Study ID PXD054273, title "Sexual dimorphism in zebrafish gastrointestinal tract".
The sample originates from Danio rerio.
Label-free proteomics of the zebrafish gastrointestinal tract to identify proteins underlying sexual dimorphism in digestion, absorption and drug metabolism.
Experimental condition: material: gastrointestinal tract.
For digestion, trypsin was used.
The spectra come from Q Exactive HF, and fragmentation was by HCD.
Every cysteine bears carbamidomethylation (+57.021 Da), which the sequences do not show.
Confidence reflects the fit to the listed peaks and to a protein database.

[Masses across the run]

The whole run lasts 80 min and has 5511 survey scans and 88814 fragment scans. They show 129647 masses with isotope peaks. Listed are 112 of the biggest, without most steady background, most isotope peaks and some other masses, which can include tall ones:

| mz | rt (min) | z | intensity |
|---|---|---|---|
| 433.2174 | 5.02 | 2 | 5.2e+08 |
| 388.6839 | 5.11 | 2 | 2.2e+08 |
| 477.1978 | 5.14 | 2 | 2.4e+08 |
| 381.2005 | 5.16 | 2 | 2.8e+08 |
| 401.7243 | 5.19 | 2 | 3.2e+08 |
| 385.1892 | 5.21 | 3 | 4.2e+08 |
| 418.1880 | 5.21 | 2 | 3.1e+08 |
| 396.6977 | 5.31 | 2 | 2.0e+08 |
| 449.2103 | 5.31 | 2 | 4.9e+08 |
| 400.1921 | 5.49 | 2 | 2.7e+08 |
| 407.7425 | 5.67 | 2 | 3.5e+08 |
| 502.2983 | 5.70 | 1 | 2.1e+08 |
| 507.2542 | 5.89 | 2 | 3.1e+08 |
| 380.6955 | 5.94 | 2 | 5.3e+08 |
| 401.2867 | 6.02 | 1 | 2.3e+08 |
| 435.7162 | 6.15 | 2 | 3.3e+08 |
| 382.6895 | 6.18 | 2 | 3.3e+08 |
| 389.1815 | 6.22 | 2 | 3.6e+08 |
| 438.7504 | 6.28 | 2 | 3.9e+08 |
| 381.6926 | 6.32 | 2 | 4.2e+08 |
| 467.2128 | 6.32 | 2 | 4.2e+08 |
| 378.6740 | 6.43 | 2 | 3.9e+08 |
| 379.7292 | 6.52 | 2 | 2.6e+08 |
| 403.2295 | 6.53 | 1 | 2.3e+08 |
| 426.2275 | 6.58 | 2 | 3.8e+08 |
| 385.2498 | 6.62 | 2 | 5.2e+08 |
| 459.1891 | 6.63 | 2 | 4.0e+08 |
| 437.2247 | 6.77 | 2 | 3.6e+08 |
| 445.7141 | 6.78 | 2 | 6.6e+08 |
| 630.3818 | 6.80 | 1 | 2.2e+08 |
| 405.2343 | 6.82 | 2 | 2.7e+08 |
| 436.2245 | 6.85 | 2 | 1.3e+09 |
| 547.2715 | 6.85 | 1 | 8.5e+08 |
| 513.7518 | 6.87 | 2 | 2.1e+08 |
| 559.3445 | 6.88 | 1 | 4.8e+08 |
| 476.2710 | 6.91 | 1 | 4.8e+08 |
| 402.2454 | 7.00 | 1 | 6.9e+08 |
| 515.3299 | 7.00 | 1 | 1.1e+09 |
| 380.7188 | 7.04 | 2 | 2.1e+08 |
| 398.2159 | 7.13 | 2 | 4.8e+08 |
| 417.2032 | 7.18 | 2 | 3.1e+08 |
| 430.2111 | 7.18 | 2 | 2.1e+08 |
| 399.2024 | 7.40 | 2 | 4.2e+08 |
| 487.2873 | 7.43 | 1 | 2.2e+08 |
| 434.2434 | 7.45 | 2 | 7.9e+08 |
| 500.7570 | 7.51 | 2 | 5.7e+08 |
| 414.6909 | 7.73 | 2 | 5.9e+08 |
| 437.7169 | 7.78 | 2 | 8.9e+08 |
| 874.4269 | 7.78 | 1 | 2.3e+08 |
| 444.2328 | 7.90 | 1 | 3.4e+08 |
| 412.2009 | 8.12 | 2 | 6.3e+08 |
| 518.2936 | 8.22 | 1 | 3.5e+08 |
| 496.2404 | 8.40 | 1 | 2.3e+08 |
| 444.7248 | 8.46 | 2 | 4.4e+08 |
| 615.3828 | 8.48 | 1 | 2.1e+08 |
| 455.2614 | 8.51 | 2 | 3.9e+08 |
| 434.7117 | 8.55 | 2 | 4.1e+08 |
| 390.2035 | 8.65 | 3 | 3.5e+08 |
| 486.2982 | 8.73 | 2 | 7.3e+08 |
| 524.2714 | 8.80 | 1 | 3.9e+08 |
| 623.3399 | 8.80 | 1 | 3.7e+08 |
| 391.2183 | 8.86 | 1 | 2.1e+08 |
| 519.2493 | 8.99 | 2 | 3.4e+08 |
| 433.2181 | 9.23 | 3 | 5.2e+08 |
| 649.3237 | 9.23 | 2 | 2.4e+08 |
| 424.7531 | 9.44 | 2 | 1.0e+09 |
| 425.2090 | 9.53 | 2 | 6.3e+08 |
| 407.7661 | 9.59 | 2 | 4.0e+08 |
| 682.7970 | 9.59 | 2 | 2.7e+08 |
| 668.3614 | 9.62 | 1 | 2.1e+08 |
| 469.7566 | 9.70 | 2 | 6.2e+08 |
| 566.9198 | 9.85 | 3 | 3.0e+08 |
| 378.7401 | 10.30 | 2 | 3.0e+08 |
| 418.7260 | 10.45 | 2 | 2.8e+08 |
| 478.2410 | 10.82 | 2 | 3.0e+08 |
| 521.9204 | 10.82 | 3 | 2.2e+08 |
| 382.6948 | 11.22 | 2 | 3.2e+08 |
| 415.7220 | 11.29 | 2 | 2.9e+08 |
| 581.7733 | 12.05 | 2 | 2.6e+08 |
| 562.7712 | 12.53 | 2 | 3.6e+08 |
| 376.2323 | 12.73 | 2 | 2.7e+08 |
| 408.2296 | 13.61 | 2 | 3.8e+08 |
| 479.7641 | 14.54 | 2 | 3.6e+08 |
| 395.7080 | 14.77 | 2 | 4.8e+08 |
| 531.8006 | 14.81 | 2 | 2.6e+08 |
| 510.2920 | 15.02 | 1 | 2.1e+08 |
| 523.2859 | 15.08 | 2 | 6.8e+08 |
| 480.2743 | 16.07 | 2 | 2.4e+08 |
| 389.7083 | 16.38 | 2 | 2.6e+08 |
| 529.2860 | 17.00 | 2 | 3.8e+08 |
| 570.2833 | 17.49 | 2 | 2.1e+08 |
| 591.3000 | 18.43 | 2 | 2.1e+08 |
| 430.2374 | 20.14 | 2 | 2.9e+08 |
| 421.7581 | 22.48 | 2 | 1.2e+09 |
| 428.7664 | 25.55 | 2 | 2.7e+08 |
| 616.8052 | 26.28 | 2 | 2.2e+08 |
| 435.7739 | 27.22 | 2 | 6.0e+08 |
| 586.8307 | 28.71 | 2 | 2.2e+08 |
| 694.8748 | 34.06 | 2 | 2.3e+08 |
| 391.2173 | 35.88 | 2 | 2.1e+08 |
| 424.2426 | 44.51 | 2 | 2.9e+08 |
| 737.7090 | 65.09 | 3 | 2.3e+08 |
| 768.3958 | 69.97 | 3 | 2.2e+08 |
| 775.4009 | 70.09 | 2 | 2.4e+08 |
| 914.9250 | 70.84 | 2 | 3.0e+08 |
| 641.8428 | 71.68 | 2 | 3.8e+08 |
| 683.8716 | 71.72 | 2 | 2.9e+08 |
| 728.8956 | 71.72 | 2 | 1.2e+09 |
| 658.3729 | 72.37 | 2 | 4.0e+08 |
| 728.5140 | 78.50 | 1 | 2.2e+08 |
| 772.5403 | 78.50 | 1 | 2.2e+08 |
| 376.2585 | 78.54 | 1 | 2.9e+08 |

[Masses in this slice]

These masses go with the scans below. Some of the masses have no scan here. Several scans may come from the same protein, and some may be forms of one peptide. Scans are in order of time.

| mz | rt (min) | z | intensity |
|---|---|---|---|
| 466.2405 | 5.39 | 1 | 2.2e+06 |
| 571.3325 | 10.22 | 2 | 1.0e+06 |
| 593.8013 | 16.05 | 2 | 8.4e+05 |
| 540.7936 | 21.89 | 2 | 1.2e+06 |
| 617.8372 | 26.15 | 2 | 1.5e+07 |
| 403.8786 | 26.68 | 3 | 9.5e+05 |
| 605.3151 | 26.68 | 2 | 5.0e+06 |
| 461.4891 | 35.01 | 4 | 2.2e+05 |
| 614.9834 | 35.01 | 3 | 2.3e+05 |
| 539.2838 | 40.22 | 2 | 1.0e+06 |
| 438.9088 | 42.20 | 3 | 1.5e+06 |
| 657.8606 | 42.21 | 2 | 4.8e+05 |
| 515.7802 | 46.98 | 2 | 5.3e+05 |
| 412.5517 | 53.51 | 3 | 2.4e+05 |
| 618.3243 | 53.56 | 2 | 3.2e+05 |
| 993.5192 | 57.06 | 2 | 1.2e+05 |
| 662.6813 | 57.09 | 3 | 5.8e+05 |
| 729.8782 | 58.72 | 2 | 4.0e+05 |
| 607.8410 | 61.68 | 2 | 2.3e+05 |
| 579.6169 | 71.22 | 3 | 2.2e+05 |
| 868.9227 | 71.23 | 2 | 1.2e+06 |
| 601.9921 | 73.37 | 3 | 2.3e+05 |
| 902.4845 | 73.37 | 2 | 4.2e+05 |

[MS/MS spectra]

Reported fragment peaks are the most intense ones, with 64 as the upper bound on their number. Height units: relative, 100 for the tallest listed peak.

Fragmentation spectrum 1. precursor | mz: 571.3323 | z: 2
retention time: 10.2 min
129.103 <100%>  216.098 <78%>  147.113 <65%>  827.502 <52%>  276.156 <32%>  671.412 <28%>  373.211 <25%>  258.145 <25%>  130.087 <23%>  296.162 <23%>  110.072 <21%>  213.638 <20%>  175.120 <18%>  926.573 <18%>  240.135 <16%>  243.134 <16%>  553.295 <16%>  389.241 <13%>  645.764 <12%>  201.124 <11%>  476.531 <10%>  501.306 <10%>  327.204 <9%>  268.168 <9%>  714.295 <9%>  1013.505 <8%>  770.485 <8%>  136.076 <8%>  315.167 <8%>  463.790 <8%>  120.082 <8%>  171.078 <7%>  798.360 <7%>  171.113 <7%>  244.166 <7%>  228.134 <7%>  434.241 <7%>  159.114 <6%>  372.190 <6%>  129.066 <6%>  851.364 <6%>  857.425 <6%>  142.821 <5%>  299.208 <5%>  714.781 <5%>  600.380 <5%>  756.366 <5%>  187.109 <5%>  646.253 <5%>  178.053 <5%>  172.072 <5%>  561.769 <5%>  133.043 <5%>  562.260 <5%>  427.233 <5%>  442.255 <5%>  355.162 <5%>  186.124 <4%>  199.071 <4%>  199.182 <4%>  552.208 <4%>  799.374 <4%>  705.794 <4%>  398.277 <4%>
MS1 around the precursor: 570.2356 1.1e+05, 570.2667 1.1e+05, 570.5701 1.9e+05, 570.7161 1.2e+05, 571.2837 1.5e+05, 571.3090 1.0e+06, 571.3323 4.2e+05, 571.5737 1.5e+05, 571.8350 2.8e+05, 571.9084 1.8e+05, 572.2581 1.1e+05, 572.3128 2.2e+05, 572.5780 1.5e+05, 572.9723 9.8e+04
Peak labels: y1-18 129.103 | y1-17 130.087 | y1 147.113 | int VA 171.113 | b2-17 199.071 | b2 216.098 | int GVA 228.134 | y2-18 258.145 | y2 276.156 | int AVK 299.208 | b3 315.167 | y6-18^2 327.204 | b4-17 355.162 | b4 372.190 | y3 373.211 | int VAVK 398.277 | y9^2 463.790 | y4 501.306 | y5 600.380 | y6 671.412 | y7 770.485 | y8 827.502 | y9 926.573
Leading candidate: TNVGVAVKPEK (99%)

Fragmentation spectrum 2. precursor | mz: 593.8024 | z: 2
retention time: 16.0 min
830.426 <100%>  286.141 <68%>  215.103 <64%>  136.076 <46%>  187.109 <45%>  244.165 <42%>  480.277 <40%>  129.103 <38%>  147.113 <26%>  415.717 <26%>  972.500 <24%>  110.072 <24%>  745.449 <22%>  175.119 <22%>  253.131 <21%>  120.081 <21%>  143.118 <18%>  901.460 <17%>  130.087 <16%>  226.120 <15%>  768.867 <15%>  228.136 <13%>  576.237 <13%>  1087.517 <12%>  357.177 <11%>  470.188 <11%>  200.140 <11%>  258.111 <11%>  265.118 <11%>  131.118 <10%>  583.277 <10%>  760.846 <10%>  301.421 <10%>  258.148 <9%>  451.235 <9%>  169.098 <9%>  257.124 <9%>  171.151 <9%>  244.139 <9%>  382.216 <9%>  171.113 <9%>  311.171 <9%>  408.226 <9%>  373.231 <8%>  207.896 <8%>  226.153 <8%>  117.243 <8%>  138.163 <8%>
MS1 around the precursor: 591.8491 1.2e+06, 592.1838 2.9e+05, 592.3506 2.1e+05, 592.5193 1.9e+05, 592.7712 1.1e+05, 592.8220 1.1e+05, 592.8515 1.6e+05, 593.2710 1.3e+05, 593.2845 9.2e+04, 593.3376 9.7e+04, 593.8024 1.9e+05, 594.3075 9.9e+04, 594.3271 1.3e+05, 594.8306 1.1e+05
Peak labels: y1-18 129.103 | y1-17 130.087 | y1 147.113 | int AP 169.098 | a2 187.109 | b2 215.103 | int PQ 226.120 | int QE 258.111 | a3 258.148 | b3 286.141 | b4 357.177 | y7^2 415.717 | y8^2 451.235 | int PQED 470.188 | int PQEDL 583.277 | y7 830.426 | y8 901.460 | y9 972.500 | y10 1087.517
Leading candidate: VDAAPQEDLTK (99%)

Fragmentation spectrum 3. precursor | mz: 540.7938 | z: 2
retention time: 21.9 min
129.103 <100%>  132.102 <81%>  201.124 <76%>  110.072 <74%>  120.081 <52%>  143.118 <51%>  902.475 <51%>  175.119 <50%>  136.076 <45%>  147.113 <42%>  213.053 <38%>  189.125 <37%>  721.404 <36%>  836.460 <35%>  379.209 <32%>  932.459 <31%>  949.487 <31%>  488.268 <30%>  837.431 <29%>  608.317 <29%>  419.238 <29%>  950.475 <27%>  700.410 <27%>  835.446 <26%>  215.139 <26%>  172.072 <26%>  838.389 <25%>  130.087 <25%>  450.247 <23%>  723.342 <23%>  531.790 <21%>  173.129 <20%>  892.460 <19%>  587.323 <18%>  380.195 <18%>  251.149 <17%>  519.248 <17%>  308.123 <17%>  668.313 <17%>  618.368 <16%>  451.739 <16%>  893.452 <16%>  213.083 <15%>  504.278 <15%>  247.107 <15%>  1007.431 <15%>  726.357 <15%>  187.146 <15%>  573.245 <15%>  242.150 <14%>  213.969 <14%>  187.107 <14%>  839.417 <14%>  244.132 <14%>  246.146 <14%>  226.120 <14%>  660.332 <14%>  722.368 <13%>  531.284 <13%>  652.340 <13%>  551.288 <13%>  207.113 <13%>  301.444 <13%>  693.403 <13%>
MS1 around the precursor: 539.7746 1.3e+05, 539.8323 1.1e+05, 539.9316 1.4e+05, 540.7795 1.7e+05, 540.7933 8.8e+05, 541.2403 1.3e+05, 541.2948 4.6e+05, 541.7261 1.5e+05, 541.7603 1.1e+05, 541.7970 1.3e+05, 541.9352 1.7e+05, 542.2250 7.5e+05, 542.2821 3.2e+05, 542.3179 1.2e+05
Peak labels: imm(H) 110.072 | y1 132.102 | y2 189.125 | b2 242.150 | y3 246.146 | b3 379.209 | b4 450.247 | precursor-18^2 531.790 | b5 551.288 | b6 608.317 | a7 693.403 | b7 721.404 | b8 835.446 | b9 892.460 | b10-17 932.459 | b10 949.487 | y10-17 950.475
Leading candidate: IQHATGLNGGI (99%)

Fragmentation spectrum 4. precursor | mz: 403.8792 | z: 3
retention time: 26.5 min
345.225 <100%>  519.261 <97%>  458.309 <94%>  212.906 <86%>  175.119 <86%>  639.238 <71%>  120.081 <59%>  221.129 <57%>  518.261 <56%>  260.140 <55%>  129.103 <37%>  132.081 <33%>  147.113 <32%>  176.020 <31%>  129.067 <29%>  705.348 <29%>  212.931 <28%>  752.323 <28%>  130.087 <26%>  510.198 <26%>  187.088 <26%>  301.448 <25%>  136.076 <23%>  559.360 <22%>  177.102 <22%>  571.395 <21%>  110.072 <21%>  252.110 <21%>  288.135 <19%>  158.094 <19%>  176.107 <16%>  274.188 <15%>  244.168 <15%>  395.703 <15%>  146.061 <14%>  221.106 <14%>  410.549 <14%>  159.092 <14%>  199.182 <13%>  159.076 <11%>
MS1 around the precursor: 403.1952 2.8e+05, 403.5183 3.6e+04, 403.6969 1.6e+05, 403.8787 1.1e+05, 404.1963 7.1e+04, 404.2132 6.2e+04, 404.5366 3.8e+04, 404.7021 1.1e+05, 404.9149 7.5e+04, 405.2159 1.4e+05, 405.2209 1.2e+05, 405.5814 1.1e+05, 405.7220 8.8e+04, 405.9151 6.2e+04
Peak labels: imm(H) 110.072 | y1-17 158.094 | y1 175.119 | b2 252.110 | y2 274.188 | y3 345.225 | y4 458.309 | b4 510.198 | b9^2 518.261 | y5 571.395 | b5 639.238 | b6 752.323
Leading candidate: NHEEELLAVR (99%)

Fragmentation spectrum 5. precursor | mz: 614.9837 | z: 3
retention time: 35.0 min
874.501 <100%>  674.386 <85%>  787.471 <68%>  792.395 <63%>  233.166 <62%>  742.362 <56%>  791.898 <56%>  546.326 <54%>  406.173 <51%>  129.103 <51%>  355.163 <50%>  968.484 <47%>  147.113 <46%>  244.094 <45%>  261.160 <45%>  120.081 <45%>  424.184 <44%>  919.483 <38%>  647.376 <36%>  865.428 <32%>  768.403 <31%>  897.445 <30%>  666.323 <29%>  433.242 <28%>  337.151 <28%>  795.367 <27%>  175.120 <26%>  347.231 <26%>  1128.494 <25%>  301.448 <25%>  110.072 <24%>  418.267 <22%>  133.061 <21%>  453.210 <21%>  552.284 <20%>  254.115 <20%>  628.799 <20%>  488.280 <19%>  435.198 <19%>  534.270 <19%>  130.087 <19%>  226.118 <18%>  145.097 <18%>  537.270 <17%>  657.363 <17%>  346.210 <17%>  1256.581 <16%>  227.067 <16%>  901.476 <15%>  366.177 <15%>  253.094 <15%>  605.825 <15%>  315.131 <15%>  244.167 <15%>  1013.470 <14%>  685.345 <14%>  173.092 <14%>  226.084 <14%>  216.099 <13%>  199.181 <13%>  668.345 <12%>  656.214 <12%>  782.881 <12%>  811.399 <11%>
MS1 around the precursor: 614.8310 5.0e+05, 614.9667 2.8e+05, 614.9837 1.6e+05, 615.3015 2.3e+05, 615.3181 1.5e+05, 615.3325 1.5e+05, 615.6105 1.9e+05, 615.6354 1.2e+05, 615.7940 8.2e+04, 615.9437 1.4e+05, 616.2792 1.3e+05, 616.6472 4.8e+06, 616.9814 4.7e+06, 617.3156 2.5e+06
Peak labels: imm(H) 110.072 | imm(F) 120.081 | y1 175.120 | a2 233.166 | b2 261.160 | y10^2 628.799 | y5 668.345 | y11^2 685.345 | y13^2 742.362 | y14-18^2 782.881 | y14^2 791.898 | y14^2 M+1 792.395 | y15^2 865.428 | y8 1013.470 | y9 1128.494 | y10 1256.581
Leading candidate: IFVGGIKDDTEENHLR (99%)
Probably mixed in: HDLSVNEEGSQTISAQK, charge 3, m/z 614.97; its peaks: y1 147.113 | b2 253.094 | y3 346.210 | b3 366.177 | y4 433.242 | b4 453.210 | y5 546.326 | y6 647.376 | b6 666.323 | b7 795.367 | y9 919.483

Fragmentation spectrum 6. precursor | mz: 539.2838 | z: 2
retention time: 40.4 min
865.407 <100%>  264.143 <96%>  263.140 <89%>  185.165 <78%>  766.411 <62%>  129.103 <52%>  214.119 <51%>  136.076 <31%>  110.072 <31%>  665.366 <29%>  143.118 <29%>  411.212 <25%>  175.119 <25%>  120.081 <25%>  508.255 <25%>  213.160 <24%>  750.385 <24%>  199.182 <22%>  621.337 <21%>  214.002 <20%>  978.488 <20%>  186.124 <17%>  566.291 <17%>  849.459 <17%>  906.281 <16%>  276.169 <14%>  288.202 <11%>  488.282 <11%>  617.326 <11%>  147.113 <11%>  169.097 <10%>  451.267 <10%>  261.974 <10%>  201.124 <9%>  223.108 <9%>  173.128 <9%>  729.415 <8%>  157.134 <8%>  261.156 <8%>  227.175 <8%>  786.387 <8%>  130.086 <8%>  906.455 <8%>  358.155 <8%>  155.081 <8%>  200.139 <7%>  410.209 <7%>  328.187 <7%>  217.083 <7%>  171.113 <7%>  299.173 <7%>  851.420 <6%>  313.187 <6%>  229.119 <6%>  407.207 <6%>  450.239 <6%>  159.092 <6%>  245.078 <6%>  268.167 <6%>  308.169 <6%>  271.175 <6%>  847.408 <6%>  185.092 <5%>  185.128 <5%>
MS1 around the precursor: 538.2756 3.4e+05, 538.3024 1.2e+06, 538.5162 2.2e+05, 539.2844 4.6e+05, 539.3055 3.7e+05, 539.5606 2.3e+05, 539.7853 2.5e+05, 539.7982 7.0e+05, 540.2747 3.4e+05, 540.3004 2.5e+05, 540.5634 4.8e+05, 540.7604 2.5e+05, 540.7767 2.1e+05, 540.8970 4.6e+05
Peak labels: y1 175.119 | a2 185.165 | b2 213.160 | y2 276.169 | b3 328.187 | y3 407.207 | y4 508.255 | y5 621.337 | y6 750.385 | y7-18 847.408 | y7 865.407 | y8 978.488
Leading candidate: VLDELTMTR (99%)

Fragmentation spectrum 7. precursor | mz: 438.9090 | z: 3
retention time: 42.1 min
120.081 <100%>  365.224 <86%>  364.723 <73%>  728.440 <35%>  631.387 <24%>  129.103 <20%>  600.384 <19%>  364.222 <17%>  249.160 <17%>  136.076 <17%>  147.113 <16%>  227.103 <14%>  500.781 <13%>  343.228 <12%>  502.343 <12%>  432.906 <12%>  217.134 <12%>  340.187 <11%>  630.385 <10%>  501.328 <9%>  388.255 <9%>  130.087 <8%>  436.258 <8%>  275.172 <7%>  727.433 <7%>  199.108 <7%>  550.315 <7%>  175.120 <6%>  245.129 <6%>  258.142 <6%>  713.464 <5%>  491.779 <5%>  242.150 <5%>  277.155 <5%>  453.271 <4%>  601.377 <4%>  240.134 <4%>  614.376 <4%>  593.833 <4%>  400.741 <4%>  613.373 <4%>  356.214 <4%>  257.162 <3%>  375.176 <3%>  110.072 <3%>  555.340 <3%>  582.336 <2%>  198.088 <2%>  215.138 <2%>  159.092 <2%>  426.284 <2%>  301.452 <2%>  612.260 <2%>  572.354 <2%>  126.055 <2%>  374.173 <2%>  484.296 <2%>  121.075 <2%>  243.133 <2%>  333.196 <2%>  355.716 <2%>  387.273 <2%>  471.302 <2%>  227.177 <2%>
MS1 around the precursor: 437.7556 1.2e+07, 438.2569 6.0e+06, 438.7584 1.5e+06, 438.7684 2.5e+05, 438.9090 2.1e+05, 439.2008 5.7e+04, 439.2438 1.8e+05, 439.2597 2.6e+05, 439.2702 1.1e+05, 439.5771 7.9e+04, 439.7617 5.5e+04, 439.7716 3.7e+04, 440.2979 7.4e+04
Peak labels: y1 175.120 | b2-18 198.088 | y6^2 343.228 | y7^2 400.741 | precursor-18^3 432.906 | y8^2 436.258 | y4-17 484.296 | y9-18^2 491.779 | y9^2 500.781 | y4 501.328 | y10^2 550.315 | y5-17 555.340 | y11^2 593.833 | b6-18 612.260
Leading candidate: QSVEADIAGLRR (90%)

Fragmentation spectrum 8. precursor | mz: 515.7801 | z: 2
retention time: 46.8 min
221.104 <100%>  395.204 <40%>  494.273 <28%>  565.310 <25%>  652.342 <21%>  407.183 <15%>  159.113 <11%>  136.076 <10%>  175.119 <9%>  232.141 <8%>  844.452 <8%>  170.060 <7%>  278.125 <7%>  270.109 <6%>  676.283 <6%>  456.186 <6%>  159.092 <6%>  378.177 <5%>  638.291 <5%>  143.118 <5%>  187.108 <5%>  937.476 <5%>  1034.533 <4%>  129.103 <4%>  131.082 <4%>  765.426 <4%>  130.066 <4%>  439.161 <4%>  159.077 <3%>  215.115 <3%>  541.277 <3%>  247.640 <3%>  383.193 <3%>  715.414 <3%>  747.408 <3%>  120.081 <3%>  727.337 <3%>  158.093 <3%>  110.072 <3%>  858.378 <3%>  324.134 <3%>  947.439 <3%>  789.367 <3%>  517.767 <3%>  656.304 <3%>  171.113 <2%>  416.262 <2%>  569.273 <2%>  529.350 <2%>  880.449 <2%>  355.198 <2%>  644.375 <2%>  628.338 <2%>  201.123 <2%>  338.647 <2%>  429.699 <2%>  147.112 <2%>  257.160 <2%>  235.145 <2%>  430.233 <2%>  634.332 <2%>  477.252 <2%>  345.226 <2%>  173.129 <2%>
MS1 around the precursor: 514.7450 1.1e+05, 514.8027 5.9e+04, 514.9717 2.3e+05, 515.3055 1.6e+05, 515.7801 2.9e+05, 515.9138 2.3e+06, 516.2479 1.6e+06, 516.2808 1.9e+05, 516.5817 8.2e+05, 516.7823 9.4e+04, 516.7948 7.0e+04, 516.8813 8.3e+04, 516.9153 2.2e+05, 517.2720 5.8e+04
Peak labels: y1-17 158.093 | a2 159.113 | y1 175.119 | b2 187.108 | y3 345.226 | y4 416.262 | y5 529.350 | y6 644.375 | y7 715.414 | y8 844.452
Leading candidate: SVEADIAGLR (90%)

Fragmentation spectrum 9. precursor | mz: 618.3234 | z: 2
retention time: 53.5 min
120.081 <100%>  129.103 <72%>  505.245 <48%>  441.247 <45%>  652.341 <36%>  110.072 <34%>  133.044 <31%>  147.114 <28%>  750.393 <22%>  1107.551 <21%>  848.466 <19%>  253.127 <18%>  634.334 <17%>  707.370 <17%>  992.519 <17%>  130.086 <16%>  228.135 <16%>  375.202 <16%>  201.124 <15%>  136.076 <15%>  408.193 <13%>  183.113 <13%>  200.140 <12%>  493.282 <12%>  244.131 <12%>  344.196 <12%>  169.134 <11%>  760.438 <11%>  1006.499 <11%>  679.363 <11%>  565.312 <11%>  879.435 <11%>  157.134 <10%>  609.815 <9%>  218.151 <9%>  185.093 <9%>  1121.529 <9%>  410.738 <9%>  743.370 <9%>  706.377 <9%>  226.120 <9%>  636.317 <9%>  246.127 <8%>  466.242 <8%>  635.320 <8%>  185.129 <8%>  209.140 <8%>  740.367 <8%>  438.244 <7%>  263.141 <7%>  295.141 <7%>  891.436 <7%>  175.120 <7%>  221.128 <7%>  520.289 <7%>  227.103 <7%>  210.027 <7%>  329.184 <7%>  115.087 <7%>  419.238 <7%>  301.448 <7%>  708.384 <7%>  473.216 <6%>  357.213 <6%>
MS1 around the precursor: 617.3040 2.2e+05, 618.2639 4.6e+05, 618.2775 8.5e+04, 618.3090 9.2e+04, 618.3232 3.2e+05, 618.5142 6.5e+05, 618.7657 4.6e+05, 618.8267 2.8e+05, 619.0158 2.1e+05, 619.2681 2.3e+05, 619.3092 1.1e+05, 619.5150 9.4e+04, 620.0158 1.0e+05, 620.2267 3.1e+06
Peak labels: imm(F) 120.081 | y1-18 129.103 | y1-17 130.086 | y1 147.114 | y2-18 200.140 | y2-17 201.124 | y2 218.151 | b2-18 226.120 | b2-17 227.103 | b2 244.131 | y3-17 329.184 | b3 357.213 | y4 493.282 | precursor-17^2 609.815 | y5 679.363 | b6 743.370 | y6 750.393 | y7 879.435 | y8 992.519 | y9 1107.551
Leading candidate: KDLEAWFQAK (99%)

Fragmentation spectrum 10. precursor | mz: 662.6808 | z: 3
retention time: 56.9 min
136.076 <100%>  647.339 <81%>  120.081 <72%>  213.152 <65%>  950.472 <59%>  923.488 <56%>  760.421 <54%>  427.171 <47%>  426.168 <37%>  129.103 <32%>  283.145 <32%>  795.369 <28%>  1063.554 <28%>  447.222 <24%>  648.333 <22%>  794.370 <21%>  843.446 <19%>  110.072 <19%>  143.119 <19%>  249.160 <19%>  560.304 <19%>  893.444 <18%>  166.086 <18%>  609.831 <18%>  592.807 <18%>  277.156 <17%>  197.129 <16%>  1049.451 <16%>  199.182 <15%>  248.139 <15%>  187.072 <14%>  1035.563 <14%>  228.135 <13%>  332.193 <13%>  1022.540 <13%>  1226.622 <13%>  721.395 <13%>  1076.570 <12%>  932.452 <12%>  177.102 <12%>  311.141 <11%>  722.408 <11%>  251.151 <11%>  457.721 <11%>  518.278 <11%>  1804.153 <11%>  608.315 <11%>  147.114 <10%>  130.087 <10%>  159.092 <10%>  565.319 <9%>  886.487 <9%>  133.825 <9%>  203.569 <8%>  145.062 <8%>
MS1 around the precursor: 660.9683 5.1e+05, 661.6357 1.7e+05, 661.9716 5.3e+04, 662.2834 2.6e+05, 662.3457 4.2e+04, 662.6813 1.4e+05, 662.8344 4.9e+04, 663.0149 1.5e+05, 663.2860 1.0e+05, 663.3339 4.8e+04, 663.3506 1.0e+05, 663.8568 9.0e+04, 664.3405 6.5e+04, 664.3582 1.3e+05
Peak labels: imm(H) 110.072 | y1-18 129.103 | y1-17 130.087 | imm(Y) 136.076 | y1 147.114 | int GGI 228.135 | int IY-28 249.160 | int IY 277.156 | y3 332.193 | y4 447.222 | y5 560.304 | b6 608.315 | y6 647.339 | b7 721.395 | y7 760.421 | b9 893.444 | y8 923.488 | b10-18 932.452 | b10 950.472 | a11 1035.563 | b11 1063.554 | y10-17 1076.570 | b12 1226.622
Leading candidate: IQHATGLN[Deamidated]GGIYLSIDNAK (95%)

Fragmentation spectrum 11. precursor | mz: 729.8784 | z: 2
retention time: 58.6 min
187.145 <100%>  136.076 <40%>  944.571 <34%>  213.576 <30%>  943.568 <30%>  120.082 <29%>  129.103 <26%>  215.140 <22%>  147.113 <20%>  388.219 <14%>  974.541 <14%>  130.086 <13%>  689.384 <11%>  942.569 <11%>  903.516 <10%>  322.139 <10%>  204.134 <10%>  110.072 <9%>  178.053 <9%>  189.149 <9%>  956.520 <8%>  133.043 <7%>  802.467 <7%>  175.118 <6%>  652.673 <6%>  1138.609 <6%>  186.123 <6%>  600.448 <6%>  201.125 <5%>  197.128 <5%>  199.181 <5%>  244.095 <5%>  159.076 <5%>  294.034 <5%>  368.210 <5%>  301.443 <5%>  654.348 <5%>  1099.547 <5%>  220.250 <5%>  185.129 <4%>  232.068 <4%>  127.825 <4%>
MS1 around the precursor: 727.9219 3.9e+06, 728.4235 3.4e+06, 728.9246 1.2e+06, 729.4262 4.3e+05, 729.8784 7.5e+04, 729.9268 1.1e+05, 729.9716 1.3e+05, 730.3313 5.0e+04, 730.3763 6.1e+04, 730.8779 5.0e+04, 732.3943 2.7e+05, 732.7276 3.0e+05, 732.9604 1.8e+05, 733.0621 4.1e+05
Peak labels: y1-18 129.103 | y1-17 130.086 | imm(Y) 136.076 | y1 147.113 | b2 159.076 | b3 322.139 | y6 689.384 | y7 802.467 | y8 903.516
Leading candidate: SAYYATISDLQVK (99%)

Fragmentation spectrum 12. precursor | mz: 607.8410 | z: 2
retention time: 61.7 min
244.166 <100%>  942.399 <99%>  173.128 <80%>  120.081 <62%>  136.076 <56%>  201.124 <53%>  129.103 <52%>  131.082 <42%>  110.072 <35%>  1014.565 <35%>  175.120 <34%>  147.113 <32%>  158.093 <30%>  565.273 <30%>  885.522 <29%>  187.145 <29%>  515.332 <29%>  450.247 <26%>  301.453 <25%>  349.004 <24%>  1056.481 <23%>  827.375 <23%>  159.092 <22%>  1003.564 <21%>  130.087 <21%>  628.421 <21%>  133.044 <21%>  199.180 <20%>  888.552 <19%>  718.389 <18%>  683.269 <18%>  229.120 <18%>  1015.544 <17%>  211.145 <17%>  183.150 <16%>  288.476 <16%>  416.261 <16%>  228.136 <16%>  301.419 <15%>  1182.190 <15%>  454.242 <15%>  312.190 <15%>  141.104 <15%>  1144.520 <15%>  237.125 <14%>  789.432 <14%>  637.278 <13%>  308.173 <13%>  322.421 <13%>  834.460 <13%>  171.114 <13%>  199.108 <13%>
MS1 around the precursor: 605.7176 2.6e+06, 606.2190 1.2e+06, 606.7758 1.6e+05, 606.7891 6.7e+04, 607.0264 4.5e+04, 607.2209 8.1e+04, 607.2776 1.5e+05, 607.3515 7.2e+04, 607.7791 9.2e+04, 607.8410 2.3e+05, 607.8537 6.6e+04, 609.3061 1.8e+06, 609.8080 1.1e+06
Peak labels: y1-17 158.093 | a2 173.128 | y1 175.120 | b2 201.124 | y3 416.261 | y4 515.332 | y5 628.421 | y7 885.522 | y8 1014.565
Leading candidate: SLEEQLVQLR (99%)

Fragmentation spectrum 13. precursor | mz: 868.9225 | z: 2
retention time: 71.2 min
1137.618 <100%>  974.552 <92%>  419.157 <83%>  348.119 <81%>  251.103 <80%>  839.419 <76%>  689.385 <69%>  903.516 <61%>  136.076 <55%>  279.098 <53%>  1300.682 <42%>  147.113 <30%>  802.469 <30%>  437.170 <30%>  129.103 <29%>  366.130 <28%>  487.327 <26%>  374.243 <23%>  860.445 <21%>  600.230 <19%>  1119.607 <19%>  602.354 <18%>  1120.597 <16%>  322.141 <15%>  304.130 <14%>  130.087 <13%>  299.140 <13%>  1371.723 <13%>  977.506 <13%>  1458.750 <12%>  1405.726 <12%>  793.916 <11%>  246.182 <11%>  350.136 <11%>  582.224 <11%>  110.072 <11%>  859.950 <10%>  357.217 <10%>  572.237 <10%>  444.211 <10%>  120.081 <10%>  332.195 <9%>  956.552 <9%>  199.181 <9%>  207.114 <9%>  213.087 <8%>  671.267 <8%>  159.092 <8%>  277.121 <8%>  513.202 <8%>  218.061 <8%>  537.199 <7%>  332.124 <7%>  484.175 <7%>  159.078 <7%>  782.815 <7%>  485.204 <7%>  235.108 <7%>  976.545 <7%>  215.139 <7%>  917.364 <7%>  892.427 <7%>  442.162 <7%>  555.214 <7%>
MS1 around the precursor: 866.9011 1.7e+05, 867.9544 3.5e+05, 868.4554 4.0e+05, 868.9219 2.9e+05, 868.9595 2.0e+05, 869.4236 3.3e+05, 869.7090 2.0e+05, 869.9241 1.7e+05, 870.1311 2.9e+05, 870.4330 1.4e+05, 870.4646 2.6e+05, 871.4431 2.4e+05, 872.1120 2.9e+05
Compared with scan 11, the neutral mass is about 278.09 Da heavier. Recurring here: scan 11's y1, y6, y7 and y8. Shifted by that mass: that scan's b2 to 437.170 (b4 here), b3 to 600.230 (b5 here).
Peak labels: y1-18 129.103 | y1-17 130.087 | imm(Y) 136.076 | y1 147.113 | int SA 159.078 | int AY-28 207.114 | int TI 215.139 | int AY 235.108 | y2 246.182 | a2 251.103 | b2 279.098 | int YSA-18 304.130 | int YSA 322.141 | b3-18 348.119 | y3-17 357.217 | b3 366.130 | y3 374.243 | b4-18 419.157 | b4 437.170 | int SDLQ 444.211 | int YSAY 485.204 | y4 487.327 | a5 572.237 | b5-18 582.224 | b5 600.230 | y5 602.354 | y6 689.385 | y7 802.469 | y8 903.516 | b8-18 917.364 | y9-18 956.552 | y9 974.552 | y10-18 1119.607 | y10-17 1120.597 | y10 1137.618 | y11 1300.682 | y12 1371.723 | y13 1458.750
Leading candidate: DYSAYYATISDLQVK (99%)

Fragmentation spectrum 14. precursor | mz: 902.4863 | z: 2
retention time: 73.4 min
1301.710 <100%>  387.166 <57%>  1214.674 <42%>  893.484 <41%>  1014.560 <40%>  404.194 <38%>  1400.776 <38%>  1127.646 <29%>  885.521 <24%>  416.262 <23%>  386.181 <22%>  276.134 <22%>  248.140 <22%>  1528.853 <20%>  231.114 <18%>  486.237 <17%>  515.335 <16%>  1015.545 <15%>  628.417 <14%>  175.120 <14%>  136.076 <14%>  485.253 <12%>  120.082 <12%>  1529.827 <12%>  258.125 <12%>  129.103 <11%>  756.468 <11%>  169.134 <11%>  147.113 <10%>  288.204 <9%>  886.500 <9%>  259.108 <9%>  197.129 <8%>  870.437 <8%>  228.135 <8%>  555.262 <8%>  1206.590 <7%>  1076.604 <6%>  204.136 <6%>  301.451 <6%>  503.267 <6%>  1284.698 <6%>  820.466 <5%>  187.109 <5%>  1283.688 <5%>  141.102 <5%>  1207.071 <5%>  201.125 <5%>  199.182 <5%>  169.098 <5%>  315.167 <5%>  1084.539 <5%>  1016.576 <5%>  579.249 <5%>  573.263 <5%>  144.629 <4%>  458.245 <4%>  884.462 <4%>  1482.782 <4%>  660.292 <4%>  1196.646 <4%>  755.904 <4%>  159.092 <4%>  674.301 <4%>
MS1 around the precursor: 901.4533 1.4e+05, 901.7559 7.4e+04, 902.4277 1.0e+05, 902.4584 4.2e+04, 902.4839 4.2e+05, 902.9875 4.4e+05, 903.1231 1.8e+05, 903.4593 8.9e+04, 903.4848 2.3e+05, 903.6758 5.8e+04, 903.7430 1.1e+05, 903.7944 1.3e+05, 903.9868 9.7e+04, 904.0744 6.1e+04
Against scan 12, this peptide measures about 589.29 Da heavier. The peaks in common include scan 12's y1, y3, y4, y5, y7 and y8.
Peak labels: imm(F) 120.082 | int VS-18 169.098 | y1 175.120 | int VS 187.109 | int SL 201.125 | int QV 228.135 | a2 248.140 | b2-18 258.125 | b2-17 259.108 | b2 276.134 | y2 288.204 | int QVS 315.167 | b3-18 386.181 | b3-17 387.166 | b3 404.194 | y3 416.262 | b4-18 485.253 | b4-17 486.237 | b4 503.267 | y4 515.335 | b5-17 573.263 | y5 628.417 | b6-17 660.292 | y6 756.468 | y7 885.521 | precursor-18^2 893.484 | y8 1014.560 | y9 1127.646 | y10 1214.674 | y11-18 1283.688 | y11-17 1284.698 | y11 1301.710 | y12 1400.776 | y13 1528.853
Leading candidate: QFQVSSLEEQLVQLR (99%)

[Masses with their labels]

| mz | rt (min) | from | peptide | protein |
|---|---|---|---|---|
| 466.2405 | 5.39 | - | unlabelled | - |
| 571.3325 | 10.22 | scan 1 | TNVGVAVKPEK | procollagen-proline 4-dioxygenase (Q1RLP2) |
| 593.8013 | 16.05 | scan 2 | VDAAPQEDLTK | krt92 (or a close relative) |
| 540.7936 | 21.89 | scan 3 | IQHATGLNGGI | krt92 (or a close relative) |
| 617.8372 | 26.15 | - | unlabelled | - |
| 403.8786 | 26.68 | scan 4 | NHEEELLAVR | krt92 (or a close relative) |
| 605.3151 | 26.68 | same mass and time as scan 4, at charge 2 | NHEEELLAVR | krt92 (or a close relative) |
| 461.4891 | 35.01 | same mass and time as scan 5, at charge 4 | IFVGGIKDDTEENHLR | hnrnpa1b |
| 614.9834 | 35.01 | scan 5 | IFVGGIKDDTEENHLR | hnrnpa1b |
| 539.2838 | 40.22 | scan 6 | VLDELTMTR | krt92 (or a close relative) |
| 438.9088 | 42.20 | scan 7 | QSVEADIAGLRR | krt92 (or a close relative) |
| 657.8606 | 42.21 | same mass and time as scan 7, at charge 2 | QSVEADIAGLRR | krt92 (or a close relative) |
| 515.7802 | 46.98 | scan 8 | SVEADIAGLR | krt92 (or a close relative) |
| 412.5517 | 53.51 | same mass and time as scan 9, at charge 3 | KDLEAWFQAK | krt92 (or a close relative) |
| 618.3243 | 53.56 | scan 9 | KDLEAWFQAK | krt92 (or a close relative) |
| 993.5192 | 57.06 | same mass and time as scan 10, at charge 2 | IQHATGLN[Deamidated]GGIYLSIDNAK | krt92 (or a close relative) |
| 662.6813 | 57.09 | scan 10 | IQHATGLN[Deamidated]GGIYLSIDNAK | krt92 (or a close relative) |
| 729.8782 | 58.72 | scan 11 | SAYYATISDLQVK | krt92 (or a close relative) |
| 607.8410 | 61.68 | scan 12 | SLEEQLVQLR | krt92 (or a close relative) |
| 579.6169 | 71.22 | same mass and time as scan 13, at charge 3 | DYSAYYATISDLQVK | krt92 (or a close relative) |
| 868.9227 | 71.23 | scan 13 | DYSAYYATISDLQVK | krt92 (or a close relative) |
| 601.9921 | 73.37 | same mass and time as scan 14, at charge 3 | QFQVSSLEEQLVQLR | krt92 (or a close relative) |
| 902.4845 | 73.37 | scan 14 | QFQVSSLEEQLVQLR | krt92 (or a close relative) |

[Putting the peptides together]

- Scans 2, 3, 4, 6, 7, 8, 9, 10, 11, 12, 13 and 14: 12 peptides of Keratin 92 (krt92, A0A8M1N5Q5). These scans cover residues 125-158, 176-196, 216-225, 236-246, 264-273 and 338-352 of its 430 residues.